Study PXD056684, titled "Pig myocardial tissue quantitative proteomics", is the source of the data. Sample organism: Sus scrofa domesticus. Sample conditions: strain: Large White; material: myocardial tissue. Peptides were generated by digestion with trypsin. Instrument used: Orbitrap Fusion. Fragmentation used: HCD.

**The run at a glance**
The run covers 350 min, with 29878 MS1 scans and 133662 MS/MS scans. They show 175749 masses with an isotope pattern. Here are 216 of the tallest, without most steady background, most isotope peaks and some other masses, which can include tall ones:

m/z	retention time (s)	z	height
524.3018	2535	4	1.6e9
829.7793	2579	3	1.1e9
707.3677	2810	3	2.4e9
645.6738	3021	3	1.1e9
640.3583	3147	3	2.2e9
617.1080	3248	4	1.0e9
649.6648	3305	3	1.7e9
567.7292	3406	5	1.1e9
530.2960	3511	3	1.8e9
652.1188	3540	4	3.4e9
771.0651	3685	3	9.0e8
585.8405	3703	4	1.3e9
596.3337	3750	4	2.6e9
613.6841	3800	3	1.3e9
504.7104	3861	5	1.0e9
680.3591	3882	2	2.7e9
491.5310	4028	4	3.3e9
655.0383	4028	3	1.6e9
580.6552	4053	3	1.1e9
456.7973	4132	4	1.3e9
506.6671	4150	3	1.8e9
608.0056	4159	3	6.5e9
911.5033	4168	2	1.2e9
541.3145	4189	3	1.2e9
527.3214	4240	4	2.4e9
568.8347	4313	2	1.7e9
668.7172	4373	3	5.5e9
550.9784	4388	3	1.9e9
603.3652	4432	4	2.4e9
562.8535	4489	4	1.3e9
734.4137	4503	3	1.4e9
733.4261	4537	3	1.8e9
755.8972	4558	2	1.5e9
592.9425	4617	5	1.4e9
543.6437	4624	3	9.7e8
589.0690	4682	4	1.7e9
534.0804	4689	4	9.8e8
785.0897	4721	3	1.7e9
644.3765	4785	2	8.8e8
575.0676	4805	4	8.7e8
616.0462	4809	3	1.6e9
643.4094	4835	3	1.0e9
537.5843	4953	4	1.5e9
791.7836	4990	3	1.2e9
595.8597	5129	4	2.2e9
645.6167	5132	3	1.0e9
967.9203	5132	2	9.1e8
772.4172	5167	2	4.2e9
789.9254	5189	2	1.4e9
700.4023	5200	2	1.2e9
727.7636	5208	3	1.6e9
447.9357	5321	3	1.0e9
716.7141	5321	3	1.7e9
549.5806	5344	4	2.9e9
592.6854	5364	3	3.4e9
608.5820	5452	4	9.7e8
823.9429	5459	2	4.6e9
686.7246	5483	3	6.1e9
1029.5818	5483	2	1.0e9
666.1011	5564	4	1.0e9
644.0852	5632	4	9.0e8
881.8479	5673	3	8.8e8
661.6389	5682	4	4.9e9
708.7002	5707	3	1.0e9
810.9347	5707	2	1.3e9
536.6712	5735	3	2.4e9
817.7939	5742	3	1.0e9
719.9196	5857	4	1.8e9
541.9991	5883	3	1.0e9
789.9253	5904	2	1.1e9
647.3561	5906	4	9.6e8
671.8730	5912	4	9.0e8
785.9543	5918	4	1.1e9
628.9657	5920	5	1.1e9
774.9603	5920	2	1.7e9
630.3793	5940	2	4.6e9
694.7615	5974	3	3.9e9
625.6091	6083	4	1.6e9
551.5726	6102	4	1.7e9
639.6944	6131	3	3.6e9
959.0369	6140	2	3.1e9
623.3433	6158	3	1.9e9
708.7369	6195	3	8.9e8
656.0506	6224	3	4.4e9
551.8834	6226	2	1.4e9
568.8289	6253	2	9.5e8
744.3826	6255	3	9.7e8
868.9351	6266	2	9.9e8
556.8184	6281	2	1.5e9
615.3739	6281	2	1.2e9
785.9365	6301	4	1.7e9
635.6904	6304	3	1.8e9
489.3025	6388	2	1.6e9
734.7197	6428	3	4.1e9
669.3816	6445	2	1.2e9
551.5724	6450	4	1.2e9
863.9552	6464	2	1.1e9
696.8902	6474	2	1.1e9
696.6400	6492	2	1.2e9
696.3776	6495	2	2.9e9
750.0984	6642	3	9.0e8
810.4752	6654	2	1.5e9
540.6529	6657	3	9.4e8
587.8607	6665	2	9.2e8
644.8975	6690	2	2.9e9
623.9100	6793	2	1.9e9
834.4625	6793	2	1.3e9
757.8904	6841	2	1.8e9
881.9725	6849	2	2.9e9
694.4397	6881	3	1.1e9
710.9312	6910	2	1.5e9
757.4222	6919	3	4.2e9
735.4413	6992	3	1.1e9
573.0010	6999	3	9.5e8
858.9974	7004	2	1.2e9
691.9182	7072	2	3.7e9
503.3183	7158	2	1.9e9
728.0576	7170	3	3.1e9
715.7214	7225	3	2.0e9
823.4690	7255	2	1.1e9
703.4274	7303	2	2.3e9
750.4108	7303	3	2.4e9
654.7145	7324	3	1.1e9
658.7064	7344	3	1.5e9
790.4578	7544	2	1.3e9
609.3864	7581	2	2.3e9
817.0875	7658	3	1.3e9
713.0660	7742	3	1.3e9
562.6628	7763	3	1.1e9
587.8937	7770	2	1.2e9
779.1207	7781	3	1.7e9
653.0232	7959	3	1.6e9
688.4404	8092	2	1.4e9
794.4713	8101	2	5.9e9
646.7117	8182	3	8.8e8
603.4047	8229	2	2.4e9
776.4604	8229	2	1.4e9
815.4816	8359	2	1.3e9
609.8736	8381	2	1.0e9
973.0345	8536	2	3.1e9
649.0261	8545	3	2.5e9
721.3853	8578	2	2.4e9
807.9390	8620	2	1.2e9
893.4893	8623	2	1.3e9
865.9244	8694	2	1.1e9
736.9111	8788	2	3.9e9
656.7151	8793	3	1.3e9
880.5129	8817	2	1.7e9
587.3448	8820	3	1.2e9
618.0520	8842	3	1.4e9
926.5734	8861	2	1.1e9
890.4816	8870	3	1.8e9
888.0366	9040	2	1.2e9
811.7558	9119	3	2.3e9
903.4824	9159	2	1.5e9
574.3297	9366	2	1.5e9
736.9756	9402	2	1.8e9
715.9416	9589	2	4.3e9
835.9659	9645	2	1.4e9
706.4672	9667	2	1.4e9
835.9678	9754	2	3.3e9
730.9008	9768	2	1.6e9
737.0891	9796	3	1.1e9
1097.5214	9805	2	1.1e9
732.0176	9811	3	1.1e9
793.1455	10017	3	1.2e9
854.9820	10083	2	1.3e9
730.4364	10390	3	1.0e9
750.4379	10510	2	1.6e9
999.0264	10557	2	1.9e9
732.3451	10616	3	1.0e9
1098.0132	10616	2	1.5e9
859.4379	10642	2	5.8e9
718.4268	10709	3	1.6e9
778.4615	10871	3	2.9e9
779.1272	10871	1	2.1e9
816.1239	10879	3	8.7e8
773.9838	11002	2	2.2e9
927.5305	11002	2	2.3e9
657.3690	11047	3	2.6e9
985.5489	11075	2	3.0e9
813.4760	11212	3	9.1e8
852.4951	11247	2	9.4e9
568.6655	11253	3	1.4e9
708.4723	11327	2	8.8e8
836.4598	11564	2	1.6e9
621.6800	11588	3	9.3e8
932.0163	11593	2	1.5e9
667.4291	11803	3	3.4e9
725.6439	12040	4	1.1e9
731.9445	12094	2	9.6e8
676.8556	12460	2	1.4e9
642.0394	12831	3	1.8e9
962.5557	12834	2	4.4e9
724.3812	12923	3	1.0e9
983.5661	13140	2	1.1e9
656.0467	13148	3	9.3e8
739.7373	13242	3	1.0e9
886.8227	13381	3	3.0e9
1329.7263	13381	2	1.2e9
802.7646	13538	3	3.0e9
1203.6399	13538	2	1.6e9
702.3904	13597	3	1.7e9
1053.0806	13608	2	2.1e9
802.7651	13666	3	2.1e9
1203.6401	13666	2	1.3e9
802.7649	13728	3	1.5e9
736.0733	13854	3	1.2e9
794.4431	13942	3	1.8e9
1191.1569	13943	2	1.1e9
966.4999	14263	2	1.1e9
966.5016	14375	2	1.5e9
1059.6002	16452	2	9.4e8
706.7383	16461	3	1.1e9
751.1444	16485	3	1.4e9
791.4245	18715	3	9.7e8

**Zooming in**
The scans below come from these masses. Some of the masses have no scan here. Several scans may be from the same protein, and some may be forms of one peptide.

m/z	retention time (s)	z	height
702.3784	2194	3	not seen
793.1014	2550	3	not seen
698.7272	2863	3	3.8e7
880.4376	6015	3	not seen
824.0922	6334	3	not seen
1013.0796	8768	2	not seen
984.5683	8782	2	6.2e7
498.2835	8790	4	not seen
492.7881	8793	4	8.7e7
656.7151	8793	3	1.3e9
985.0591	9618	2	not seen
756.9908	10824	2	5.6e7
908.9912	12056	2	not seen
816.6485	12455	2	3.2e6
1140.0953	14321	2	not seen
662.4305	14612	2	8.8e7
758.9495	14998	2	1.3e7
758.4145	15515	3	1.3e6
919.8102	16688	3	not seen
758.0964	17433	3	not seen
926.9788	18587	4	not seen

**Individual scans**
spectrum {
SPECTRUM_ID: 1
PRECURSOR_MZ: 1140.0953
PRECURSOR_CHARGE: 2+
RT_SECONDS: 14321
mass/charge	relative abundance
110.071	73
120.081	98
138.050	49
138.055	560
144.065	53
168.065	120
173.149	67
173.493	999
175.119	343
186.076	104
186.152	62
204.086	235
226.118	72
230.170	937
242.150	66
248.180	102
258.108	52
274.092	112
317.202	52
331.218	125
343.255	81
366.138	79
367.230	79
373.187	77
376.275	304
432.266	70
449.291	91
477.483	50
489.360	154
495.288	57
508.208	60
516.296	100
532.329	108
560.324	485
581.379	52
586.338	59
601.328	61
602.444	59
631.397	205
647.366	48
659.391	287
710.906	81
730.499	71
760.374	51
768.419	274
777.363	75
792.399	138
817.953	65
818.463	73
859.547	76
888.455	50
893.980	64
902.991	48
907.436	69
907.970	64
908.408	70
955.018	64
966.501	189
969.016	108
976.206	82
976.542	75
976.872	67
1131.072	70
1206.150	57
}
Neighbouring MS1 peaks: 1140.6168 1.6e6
Best hit: [+229.1629]-TTQVPQFILDDFIQNDR
Chance of being right: 85%
Source protein: ATP-dependent RNA helicase A (DHX9, A0A8D1SV51)
Fragment assignments: 120.08 imm(F), 175.12 y1, 230.17 intact tag, 331.22 b1, 373.19 internal PQF, 432.27 b2, 532.33 a3, 560.32 b3, 631.40 a4, 659.39 b4, 792.40 y6

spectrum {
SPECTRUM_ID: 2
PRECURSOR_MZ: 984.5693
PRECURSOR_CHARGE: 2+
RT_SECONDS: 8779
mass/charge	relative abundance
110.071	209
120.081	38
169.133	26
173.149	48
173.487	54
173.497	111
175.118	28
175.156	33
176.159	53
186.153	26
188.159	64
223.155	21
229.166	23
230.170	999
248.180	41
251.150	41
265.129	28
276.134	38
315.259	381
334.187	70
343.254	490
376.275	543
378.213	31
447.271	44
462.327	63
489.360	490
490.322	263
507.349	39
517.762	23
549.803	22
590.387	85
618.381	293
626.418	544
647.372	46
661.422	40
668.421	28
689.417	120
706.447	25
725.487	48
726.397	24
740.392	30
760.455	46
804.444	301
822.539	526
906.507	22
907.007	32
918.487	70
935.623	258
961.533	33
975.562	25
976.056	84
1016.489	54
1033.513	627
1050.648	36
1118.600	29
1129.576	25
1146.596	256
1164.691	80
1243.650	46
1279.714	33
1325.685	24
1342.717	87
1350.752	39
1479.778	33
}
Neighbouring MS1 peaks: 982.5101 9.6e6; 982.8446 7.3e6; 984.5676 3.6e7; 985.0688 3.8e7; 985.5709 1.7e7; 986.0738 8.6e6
Best hit: [+229.1629]-IFQADNDLPVHLK[+229.1629]
Chance of being right: 99%
Source protein: Cytochrome c oxidase subunit 7A1, mitochondrial (COX7A1, Q8SPJ9)
Fragment assignments: 110.07 imm(H), 120.08 imm(F), 223.16 internal HL-CO, 230.17 intact tag, 251.15 internal HL, 276.13 internal FQ, 315.26 a1, 334.19 internal PVH, 343.25 b1, 376.28 y1, 447.27 internal LPVH, 462.33 a2, 489.36 y2, 490.32 b2, 590.39 a3, 618.38 b3, 626.42 y3, 661.42 a4, 689.42 b4, 725.49 y4, 740.39 b11++, 804.44 b5, 822.54 y5, 918.49 b6, 935.62 y6, 975.56 prec-H2O++, 976.06 prec-NH3++, 1016.49 b7-NH3, 1033.51 b7, 1050.65 y7, 1118.60 a8, 1129.58 b8-NH3, 1146.60 b8, 1164.69 y8, 1243.65 b9, 1279.71 y9, 1325.69 b10-NH3, 1342.72 b10, 1350.75 y10, 1479.78 b11

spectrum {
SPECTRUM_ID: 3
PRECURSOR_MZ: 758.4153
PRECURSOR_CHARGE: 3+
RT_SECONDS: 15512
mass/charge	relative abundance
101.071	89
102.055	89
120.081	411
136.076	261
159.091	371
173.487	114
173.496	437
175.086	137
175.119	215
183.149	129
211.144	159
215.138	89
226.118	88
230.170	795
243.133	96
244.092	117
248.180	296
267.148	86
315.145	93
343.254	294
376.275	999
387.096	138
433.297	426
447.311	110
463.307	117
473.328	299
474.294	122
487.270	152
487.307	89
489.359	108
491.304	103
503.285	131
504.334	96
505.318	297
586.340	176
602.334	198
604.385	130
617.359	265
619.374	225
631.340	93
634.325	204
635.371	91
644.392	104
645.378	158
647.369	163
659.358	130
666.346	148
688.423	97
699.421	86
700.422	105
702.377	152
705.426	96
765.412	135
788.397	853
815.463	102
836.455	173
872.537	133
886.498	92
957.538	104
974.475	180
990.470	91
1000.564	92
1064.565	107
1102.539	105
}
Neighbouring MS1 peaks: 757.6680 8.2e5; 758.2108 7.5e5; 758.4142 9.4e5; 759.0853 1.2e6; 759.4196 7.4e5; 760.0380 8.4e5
Best hit: [+229.1629]-LPFTALGSGQDAALAVLEDR
Chance of being right: 90%
Source protein: Proteasome subunit beta (PSMB10, A0A4X1UHX3)
Fragment assignments: 101.07 imm(Q), 102.06 imm(E), 120.08 imm(F), 175.12 y1, 230.17 intact tag, 343.25 b1, 631.34 y5, 688.42 b4, 702.38 y6, 815.46 y7, 872.54 b6, 886.50 y8, 957.54 y9

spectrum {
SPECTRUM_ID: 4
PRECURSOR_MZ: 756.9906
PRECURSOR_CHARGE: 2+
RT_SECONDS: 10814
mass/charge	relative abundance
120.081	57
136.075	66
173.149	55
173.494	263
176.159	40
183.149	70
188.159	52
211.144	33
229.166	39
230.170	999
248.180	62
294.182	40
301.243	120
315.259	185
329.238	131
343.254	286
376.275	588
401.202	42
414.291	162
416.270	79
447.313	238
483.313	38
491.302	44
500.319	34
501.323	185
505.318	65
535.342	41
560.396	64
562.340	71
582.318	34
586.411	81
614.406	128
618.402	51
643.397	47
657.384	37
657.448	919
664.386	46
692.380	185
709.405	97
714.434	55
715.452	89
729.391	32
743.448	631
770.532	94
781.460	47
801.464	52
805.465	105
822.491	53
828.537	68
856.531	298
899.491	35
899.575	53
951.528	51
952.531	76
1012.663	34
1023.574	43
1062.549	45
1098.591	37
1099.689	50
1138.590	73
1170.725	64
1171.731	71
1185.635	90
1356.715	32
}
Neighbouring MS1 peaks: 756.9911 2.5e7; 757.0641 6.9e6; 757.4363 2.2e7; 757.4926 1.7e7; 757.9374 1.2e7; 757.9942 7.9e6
Best hit: [+229.1629]-ALSLELLPAK[+229.1629]
Chance of being right: 60%
Not ruled out: [+229.1629]-ALLSELLPAK[+229.1629] [5%]; [+229.1629]-LALSELLPAK[+229.1629] [5%]
The order of two neighbouring residues is in doubt.
Fragment assignments for the leading candidate: 183.15 internal LP-CO, 211.14 internal LP, 230.17 intact tag, 376.28 y1, 414.29 b2, 447.31 y2, 483.31 b3-H2O, 501.32 b3, 586.41 a4, 614.41 b4, 657.45 y4, 715.45 a5, 743.45 b5, 770.53 y5, 828.54 a6, 856.53 b6, 899.58 y6, 1012.66 y7, 1099.69 y8

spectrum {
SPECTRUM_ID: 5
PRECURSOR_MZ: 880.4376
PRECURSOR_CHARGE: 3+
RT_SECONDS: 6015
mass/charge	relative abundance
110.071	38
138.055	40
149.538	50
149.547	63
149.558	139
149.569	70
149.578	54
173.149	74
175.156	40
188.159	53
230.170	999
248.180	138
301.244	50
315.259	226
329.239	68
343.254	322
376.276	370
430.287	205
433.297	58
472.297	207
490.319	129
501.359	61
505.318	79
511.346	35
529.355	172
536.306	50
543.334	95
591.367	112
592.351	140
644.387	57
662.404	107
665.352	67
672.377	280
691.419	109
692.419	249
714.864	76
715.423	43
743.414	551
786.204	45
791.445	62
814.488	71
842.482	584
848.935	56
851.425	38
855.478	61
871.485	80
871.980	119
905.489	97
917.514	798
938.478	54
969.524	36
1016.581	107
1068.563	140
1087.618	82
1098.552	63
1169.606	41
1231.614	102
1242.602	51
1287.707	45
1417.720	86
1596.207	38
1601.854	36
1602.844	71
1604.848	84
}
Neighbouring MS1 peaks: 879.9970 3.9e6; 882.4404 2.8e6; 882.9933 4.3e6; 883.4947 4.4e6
Best hit: [+229.1629]-VLNDRDEEVELC[+57.0215]SSVEC[+57.0215]K[+229.1629]
Chance of being right: 90%
Source protein: Clustered mitochondria protein homolog (CLUH, A0A8D1ZDY9)
Fragment assignments: 230.17 intact tag, 301.24 a1, 329.24 b1, 376.28 y1, 536.31 y2, 665.35 y3, 714.86 b10++, 851.43 b12++, 938.48 y6
Likely also present: [+229.1629]-ISVYYNEATGGK[+229.1629] [z=2] - 430.29 b2, 433.30 y2, 490.32 y3, 529.36 b3, 591.37 y4, 662.40 y5, 692.42 b4, 791.45 y6, 855.48 b5, 905.49 y7, 969.52 b6, 1169.61 b8, 1231.61 y9, 1417.72 y11

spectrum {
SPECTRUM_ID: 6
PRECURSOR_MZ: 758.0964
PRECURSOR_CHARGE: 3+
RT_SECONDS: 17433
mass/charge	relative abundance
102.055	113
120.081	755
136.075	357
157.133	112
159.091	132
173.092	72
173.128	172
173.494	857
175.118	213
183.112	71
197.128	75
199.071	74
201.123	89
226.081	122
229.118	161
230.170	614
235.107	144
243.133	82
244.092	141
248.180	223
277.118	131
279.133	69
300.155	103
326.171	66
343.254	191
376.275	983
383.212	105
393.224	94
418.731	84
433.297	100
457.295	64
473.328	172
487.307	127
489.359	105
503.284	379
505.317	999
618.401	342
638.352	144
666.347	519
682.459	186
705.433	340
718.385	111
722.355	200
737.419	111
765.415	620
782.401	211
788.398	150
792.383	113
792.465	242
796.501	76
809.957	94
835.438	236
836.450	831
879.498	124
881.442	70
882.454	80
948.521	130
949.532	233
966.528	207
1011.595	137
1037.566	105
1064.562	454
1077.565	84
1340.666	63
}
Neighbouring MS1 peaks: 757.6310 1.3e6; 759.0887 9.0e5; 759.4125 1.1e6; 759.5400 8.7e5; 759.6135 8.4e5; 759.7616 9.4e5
Best hit: [+229.1629]-FESEILEAISQNPVVIVR
Chance of being right: 90%
Source protein: ATP-dependent RNA helicase A (DHX9, A0A8D1SV51)
Fragment assignments: 102.06 imm(E), 120.08 imm(F), 175.12 y1, 230.17 intact tag, 682.46 y6, 722.36 b4, 796.50 y7, 835.44 b5, 948.52 b6, 1011.60 y9, 1077.57 b7

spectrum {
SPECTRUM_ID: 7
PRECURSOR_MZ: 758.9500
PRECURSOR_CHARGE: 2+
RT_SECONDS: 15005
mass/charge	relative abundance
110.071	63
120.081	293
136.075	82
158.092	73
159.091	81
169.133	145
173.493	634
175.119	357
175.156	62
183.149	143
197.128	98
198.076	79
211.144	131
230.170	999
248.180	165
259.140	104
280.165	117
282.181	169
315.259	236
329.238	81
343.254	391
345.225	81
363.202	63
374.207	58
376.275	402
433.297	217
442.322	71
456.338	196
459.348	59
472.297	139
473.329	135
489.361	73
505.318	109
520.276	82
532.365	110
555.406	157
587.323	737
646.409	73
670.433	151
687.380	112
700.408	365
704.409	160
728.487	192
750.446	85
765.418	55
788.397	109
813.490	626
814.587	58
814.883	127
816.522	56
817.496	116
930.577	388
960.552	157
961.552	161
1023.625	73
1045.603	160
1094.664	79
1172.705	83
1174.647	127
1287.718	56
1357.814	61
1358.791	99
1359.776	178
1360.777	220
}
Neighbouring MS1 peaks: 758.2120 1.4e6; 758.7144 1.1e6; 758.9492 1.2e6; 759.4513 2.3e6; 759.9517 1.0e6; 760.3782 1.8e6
Best hit: [+229.1629]-LEDILPLAFTR
Chance of being right: 99%
Source protein: Heterochromatin protein 1-binding protein 3 (HP1BP3, A0A8D1JHF8)
Fragment assignments: 120.08 imm(F), 158.09 y1-NH3, 175.12 y1, 183.15 internal LP-CO, 211.14 internal LP, 230.17 intact tag, 259.14 y2-NH3, 282.18 internal PLA, 315.26 a1, 343.25 b1, 472.30 b2, 587.32 b3, 687.38 y6-NH3, 700.41 b4, 704.41 y6, 813.49 b5, 817.50 y7, 930.58 y8, 1023.63 b7, 1045.60 y9, 1094.66 b8, 1174.65 y10

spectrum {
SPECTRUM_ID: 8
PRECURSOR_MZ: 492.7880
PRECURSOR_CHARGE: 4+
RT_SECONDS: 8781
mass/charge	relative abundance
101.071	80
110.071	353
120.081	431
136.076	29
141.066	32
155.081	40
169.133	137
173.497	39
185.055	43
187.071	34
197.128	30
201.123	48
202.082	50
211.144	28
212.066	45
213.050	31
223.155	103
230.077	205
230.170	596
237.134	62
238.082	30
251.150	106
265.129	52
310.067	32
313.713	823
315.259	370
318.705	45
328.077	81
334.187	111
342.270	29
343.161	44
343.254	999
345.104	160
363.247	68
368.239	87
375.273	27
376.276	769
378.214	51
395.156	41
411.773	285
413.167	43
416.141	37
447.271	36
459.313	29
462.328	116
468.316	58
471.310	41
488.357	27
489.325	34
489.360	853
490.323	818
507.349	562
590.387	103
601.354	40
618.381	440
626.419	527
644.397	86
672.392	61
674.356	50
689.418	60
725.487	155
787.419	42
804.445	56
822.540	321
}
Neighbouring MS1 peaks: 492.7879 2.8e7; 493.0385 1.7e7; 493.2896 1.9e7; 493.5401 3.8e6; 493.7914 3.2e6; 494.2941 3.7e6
Same neutral mass as scan 2, at another charge and at about the same time. Recurring here: that scan's b3, b4, b5, y1, y2, y3, y4 and y5.
Best hit: [+229.1629]-IFQADNDLPVHLK[+229.1629]
Chance of being right: 98%
Source protein: Cytochrome c oxidase subunit 7A1, mitochondrial (COX7A1, Q8SPJ9)
Fragment assignments: 101.07 imm(Q), 110.07 imm(H), 120.08 imm(F), 169.13 internal PV-CO, 187.07 internal AD, 197.13 internal PV, 202.08 internal DN-CO, 211.14 internal LP, 223.16 internal HL-CO, 230.08 internal DN, 230.17 intact tag, 237.13 internal VH, 251.15 internal HL, 313.71 y3++, 315.26 a1, 334.19 internal PVH, 343.16 internal NDL, 343.25 b1, 345.10 internal DND, 363.25 y4++, 376.28 y1, 411.77 y5++, 416.14 internal ADND, 447.27 internal LPVH, 462.33 a2, 468.32 y6++, 489.36 y2, 490.32 b2, 590.39 a3, 601.35 b3-NH3, 618.38 b3, 626.42 y3, 672.39 b4-NH3, 689.42 b4, 725.49 y4, 787.42 b5-NH3, 804.45 b5, 822.54 y5

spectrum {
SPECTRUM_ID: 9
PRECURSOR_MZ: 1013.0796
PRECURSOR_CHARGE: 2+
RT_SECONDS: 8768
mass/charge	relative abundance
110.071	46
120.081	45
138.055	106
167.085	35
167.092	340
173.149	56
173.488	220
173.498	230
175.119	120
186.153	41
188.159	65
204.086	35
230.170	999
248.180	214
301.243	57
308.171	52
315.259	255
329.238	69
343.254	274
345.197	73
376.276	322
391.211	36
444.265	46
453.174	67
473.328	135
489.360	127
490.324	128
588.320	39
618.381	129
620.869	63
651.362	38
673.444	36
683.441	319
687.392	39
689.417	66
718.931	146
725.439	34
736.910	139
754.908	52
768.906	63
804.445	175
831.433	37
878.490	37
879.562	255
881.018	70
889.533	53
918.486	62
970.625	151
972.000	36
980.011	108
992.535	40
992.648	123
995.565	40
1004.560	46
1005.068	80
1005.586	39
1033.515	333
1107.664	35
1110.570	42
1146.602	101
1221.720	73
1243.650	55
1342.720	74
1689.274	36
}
Compared with scan 2, the neutral mass is about 57.02 Da heavier. The peaks in common include that scan's b5, b6, b7, b8, b9, b10, y1 and y2. Moved by the same mass, divided by the ion's charge: that scan's b11++ to 768.91, y3 to 683.44, y5 to 879.56, y6 to 992.65, y7 to 1107.66.
Best hit: [+229.1629]-IFQADNDLPVH[+57.0215]LK[+229.1629]
Chance of being right: 90%
Source protein: Cytochrome c oxidase subunit 7A1, mitochondrial (COX7A1, Q8SPJ9)
Fragment assignments: 110.07 imm(H), 120.08 imm(F), 230.17 intact tag, 308.17 internal H[+57.0215]L, 315.26 a1, 343.25 b1, 376.28 y1, 391.21 internal PVH[+57.0215], 489.36 y2, 490.32 b2, 618.38 b3, 683.44 y3, 689.42 b4, 768.91 b11++, 804.45 b5, 879.56 y5, 918.49 b6, 992.65 y6, 1004.56 prec-NH3++, 1005.07 prec-NH3++ iso1, 1033.52 b7, 1107.66 y7, 1146.60 b8, 1221.72 y8, 1243.65 b9, 1342.72 b10

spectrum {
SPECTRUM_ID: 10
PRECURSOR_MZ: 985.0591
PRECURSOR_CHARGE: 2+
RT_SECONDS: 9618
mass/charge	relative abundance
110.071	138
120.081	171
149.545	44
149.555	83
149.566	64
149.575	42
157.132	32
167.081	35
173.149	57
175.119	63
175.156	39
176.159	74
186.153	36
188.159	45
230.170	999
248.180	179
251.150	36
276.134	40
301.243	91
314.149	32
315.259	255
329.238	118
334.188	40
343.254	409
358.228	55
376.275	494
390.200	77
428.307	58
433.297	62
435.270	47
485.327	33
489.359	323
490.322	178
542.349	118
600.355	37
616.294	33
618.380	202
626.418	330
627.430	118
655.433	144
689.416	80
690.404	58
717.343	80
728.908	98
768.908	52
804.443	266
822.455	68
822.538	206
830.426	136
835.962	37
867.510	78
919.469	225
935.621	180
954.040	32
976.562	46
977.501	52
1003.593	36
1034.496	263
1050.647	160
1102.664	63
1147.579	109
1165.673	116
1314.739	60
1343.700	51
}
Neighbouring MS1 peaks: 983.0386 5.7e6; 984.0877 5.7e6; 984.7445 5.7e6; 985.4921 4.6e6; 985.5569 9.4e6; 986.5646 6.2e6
Relative to scan 2, this peptide measures about 0.98 Da heavier. Shared peaks include scan 2's b4, b5, y1, y2, y3, y5, y6 and y7. Shifted by that mass: that scan's b6 to 919.47, b7 to 1034.50, b8 to 1147.58, b10 to 1343.70, y8 to 1165.67.
Best hit: [+229.1629]-IFQADN[+0.9840]DLPVHLK[+229.1629]
Chance of being right: 99%
Source protein: Cytochrome c oxidase subunit 7A1, mitochondrial (COX7A1, Q8SPJ9)
Fragment assignments: 110.07 imm(H), 120.08 imm(F), 230.17 intact tag, 251.15 internal HL, 276.13 internal FQ, 315.26 a1, 334.19 internal PVH, 343.25 b1, 376.28 y1, 489.36 y2, 490.32 b2, 618.38 b3, 626.42 y3, 689.42 b4, 804.44 b5, 822.54 y5, 919.47 b6, 935.62 y6, 1034.50 b7, 1050.65 y7, 1147.58 b8, 1165.67 y8, 1343.70 b10

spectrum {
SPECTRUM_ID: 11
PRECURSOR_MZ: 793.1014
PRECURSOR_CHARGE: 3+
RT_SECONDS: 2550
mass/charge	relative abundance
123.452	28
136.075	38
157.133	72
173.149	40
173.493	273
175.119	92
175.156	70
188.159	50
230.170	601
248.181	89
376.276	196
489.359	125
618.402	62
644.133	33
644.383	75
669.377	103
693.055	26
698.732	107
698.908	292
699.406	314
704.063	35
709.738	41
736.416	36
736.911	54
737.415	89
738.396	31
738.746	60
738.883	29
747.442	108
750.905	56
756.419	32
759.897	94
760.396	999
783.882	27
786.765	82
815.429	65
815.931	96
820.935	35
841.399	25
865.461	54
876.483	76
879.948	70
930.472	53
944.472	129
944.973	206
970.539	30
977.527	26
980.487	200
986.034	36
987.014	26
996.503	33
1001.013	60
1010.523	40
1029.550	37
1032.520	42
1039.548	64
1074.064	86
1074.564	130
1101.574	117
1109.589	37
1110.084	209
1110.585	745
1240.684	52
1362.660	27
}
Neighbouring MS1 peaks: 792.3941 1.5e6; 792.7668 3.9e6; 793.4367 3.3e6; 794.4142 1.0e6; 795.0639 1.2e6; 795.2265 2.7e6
Best hit: YSEK[+229.1629]EDK[+229.1629]YEEEIK[+229.1629]
Chance of being right: 90%
Source protein: Tropomyosin alpha-4 chain (TPM4, P67937)
Fragment assignments: 136.08 imm(Y), 230.17 intact tag, 376.28 y1, 489.36 y2, 618.40 y3, 698.91 y7++, 699.41 y7++ iso1, 737.42 b4, 747.44 y4, 756.42 y8++, 815.93 b9++, 820.94 y9++, 876.48 y5, 944.97 b11++, 1039.55 y6

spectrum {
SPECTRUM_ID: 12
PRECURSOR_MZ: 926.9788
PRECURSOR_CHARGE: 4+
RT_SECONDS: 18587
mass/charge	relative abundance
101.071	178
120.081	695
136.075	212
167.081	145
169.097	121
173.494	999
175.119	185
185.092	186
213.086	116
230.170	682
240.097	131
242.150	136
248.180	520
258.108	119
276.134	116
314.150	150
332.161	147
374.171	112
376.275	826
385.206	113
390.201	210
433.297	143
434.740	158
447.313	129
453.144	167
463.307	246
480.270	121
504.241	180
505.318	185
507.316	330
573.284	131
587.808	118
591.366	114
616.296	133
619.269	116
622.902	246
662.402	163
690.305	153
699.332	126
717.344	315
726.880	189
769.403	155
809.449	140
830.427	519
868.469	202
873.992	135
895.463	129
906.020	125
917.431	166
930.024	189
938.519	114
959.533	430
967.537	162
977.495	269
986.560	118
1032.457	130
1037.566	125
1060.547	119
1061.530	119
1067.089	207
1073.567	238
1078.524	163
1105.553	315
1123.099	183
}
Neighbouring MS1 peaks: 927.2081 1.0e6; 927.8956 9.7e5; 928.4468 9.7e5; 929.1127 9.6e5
Best hit: unknown

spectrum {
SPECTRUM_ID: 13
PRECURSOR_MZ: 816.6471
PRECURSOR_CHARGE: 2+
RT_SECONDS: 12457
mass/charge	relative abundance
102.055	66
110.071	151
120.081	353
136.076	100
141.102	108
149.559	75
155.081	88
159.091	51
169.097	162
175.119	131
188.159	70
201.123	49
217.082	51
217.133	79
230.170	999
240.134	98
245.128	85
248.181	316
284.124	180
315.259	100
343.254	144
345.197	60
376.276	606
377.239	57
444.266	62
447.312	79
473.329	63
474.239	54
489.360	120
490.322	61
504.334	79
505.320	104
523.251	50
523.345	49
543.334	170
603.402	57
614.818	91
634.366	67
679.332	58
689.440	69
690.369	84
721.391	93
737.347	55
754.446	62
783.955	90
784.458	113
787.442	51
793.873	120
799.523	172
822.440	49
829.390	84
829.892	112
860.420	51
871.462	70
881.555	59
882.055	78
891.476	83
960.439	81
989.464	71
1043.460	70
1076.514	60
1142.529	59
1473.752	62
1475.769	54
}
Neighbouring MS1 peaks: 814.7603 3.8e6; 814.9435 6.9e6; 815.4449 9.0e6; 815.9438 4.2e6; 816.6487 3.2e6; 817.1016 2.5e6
Best hit: unassigned

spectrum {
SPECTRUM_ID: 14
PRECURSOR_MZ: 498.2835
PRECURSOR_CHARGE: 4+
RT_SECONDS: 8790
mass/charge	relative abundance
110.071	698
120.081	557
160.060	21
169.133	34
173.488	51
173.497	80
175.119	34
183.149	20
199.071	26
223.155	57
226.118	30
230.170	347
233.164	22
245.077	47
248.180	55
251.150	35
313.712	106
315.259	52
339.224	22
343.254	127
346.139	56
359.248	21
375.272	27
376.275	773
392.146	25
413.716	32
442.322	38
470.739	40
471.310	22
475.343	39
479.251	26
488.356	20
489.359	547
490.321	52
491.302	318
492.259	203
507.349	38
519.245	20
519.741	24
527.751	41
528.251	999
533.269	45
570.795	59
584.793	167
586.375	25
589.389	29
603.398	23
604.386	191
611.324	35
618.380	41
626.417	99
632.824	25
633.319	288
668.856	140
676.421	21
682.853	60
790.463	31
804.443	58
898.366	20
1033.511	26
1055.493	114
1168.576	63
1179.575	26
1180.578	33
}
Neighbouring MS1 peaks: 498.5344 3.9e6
Against scan 2, this peptide measures about 21.98 Da heavier. Recurring here: scan 2's b1, b2, b3, y1, y2 and y3. Moved by the same mass: that scan's b7 to 1055.49, b8 to 1168.58.
Best hit: [+229.1629]-IFQADNDLPVHLK[+229.1629] + a sodium ion in place of a proton (+21.982 Da) (site open)
Chance of being right: 90%
Source protein: Cytochrome c oxidase subunit 7A1, mitochondrial (COX7A1, Q8SPJ9)
Fragment assignments: 110.07 imm(H), 120.08 imm(F), 223.16 internal HL-CO, 230.17 intact tag, 251.15 internal HL, 313.71 y3++, 315.26 a1, 343.25 b1, 359.25 y1-NH3, 376.28 y1, 489.36 y2, 490.32 b2, 618.38 b3, 626.42 y3, 1055.49 b7, 1168.58 b8

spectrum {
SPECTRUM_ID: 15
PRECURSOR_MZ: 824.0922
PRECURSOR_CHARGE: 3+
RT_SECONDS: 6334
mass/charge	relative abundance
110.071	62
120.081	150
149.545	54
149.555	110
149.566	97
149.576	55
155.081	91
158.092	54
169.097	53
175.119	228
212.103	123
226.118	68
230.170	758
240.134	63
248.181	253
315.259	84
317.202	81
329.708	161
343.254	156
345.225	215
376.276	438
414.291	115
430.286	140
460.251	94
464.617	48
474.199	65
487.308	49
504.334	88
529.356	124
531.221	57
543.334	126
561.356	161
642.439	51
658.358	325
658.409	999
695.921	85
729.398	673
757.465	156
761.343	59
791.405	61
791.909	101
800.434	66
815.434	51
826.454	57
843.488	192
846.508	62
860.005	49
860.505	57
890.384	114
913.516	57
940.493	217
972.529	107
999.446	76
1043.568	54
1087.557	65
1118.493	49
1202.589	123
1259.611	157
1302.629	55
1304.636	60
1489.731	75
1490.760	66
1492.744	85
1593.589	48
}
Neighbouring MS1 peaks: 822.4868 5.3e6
Best hit: [+229.1629]-LAEDAPNFDGPAAEGQPGQK[+229.1629]
Chance of being right: 99%
Source protein: Eukaryotic translation initiation factor 4 gamma 2 (EIF4G2, A0A8D1ZNP1)
Fragment assignments: 120.08 imm(F), 155.08 internal GP, 169.10 internal AP, 212.10 internal PN, 226.12 internal QP, 230.17 intact tag, 240.13 internal PAA, 315.26 a1, 329.71 y4++, 343.25 b1, 376.28 y1, 414.29 b2, 474.20 internal PNFD, 487.31 y2-NH3, 504.33 y2, 531.22 internal PNFDG, 543.33 b3, 561.36 y3, 658.36 b4, 658.41 y4, 729.40 b5, 826.45 b6, 843.49 y6, 940.49 b7, 972.53 y7, 1043.57 y8, 1087.56 b8, 1202.59 b9, 1259.61 b10

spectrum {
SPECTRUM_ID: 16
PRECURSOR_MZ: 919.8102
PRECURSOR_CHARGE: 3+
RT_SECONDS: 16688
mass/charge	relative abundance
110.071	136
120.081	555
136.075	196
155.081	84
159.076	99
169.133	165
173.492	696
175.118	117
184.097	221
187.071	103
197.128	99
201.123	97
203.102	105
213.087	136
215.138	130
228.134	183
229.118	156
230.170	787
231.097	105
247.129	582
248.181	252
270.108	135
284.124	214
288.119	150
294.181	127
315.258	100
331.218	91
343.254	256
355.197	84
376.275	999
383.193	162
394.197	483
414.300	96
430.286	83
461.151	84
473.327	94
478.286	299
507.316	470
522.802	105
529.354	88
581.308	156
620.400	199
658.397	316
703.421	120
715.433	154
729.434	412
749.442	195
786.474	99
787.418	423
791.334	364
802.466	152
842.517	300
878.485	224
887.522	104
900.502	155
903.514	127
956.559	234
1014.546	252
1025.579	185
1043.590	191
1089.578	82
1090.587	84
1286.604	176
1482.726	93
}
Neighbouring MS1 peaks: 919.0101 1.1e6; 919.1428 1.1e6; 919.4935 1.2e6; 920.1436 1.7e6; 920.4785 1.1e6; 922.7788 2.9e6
Best hit: [+229.1629]-TFPPDLNFLPVPGEVLPEEC[+57.0215]TR via the M+1 peak
Chance of being right: 90%
Source protein: Clustered mitochondria protein homolog (CLUH, A0A8D1ZDY9)
Fragment assignments: 120.08 imm(F), 175.12 y1, 230.17 intact tag, 331.22 b1, 478.29 b2, 787.42 b5, 791.33 y6, 900.50 b6, 1014.55 b7, 1286.60 y11, 1482.73 y13

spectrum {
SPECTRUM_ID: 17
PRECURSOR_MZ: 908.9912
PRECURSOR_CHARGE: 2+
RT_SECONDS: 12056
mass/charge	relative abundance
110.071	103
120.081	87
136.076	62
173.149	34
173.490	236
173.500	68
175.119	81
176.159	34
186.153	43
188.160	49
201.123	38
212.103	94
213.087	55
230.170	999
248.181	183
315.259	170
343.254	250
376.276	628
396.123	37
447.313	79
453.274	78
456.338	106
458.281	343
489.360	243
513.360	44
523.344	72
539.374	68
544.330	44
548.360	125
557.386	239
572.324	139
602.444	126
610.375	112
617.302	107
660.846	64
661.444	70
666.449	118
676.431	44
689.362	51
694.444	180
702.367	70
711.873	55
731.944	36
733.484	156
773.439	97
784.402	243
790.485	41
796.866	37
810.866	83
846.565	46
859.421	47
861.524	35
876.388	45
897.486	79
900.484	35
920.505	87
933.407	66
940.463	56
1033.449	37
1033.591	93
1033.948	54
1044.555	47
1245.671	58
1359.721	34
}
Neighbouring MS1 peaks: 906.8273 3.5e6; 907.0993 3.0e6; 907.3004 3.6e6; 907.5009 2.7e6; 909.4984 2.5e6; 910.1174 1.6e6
Best hit: [+229.1629]-IDNPDIFYSFK[+229.1629]
Chance of being right: 90%
Source protein: Thiol proteinase inhibitor (KNG1, A0A8D1R1V5)
Fragment assignments: 120.08 imm(F), 136.08 imm(Y), 230.17 intact tag, 315.26 a1, 343.25 b1, 376.28 y1, 458.28 b2, 523.34 y2, 544.33 a3, 572.32 b3, 610.38 y3, 773.44 y4, 784.40 b5, 897.49 b6, 900.48 prec-NH3++, 920.51 y5, 1033.59 y6, 1044.56 b7, 1245.67 y8, 1359.72 y9
Likely also present: [+229.1629]-EMTERLEDEEEMNAELTAK[+229.1629] [z=3] - 447.31 y2, 548.36 y3, 661.44 y4, 790.49 y5, 861.52 y6

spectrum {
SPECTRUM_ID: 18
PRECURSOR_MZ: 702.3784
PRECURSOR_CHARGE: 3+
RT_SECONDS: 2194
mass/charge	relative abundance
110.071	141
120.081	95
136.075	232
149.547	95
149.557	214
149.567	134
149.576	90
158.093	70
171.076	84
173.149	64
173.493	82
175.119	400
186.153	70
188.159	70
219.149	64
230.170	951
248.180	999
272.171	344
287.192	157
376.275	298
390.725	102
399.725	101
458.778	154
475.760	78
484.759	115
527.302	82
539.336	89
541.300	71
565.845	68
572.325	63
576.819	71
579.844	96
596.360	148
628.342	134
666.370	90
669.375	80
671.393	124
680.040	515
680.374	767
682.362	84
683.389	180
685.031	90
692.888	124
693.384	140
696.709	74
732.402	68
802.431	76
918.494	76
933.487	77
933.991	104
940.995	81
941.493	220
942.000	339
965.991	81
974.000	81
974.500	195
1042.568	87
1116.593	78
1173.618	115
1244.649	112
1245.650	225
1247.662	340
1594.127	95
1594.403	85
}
Best hit: [+229.1629]-AK[+229.1629]EELEETSQAQGAR
Chance of being right: 90%
Source protein: Nuclear mitotic apparatus protein 1 N-terminal hook domain-containing protein (A0A8D1FLA6)
Fragment assignments: 158.09 y1-NH3, 175.12 y1, 230.17 intact tag, 458.78 b4++, 579.84 b6++, 696.71 prec-NH3+++, 802.43 b10++
Likely also present: [+229.1629]-GPTSVSGQVSVR [z=2] - 572.33 b4, 671.39 b5, 732.40 y7, 918.49 y9, 1042.57 b9, 1116.59 y11

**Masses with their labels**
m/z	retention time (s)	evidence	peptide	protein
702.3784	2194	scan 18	[+229.1629]-AK[+229.1629]EELEETSQAQGAR	Nuclear mitotic apparatus protein 1 N-terminal hook domain-containing protein (A0A8D1FLA6)
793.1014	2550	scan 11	YSEK[+229.1629]EDK[+229.1629]YEEEIK[+229.1629]	TPM4
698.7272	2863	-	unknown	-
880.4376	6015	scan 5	[+229.1629]-VLNDRDEEVELC[+57.0215]SSVEC[+57.0215]K[+229.1629]	CLUH
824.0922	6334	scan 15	[+229.1629]-LAEDAPNFDGPAAEGQPGQK[+229.1629]	EIF4G2
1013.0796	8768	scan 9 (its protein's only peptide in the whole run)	[+229.1629]-IFQADNDLPVH[+57.0215]LK[+229.1629]	COX7A1 (rests on one peptide)
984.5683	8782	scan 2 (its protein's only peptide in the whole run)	[+229.1629]-IFQADNDLPVHLK[+229.1629]	COX7A1 (rests on one peptide)
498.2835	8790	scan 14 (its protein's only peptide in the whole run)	[+229.1629]-IFQADNDLPVHLK[+229.1629] + a sodium ion in place of a proton (+21.982 Da) (site open)	COX7A1 (rests on one peptide)
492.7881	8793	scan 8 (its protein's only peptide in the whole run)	[+229.1629]-IFQADNDLPVHLK[+229.1629]	COX7A1 (rests on one peptide)
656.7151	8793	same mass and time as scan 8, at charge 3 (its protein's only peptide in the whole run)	[+229.1629]-IFQADNDLPVHLK[+229.1629]	COX7A1 (rests on one peptide)
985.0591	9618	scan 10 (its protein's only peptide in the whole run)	[+229.1629]-IFQADN[+0.9840]DLPVHLK[+229.1629]	COX7A1 (rests on one peptide)
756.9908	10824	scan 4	[+229.1629]-ALSLELLPAK[+229.1629] (uncertain)	-
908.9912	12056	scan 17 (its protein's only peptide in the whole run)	[+229.1629]-IDNPDIFYSFK[+229.1629]	KNG1 (rests on one peptide)
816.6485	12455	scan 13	unknown	-
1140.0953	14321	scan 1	[+229.1629]-TTQVPQFILDDFIQNDR	DHX9
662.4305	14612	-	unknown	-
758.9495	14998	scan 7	[+229.1629]-LEDILPLAFTR	HP1BP3
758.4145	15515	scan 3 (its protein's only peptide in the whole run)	[+229.1629]-LPFTALGSGQDAALAVLEDR	PSMB10 (rests on one peptide)
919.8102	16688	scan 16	[+229.1629]-TFPPDLNFLPVPGEVLPEEC[+57.0215]TR via the M+1 peak	CLUH
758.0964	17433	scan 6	[+229.1629]-FESEILEAISQNPVVIVR	DHX9
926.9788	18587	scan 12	unknown	-

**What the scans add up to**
- Scans 1 and 6: 2 peptides of ATP-dependent RNA helicase A (DHX9, A0A8D1SV51). These scans cover residues 389-406 and 414-430 of its 1408 residues.
- Scans 5 and 16: 2 peptides of Clustered mitochondria protein homolog (CLUH, A0A8D1ZDY9). These scans cover residues 838-855 and 872-893 of its 1614 residues.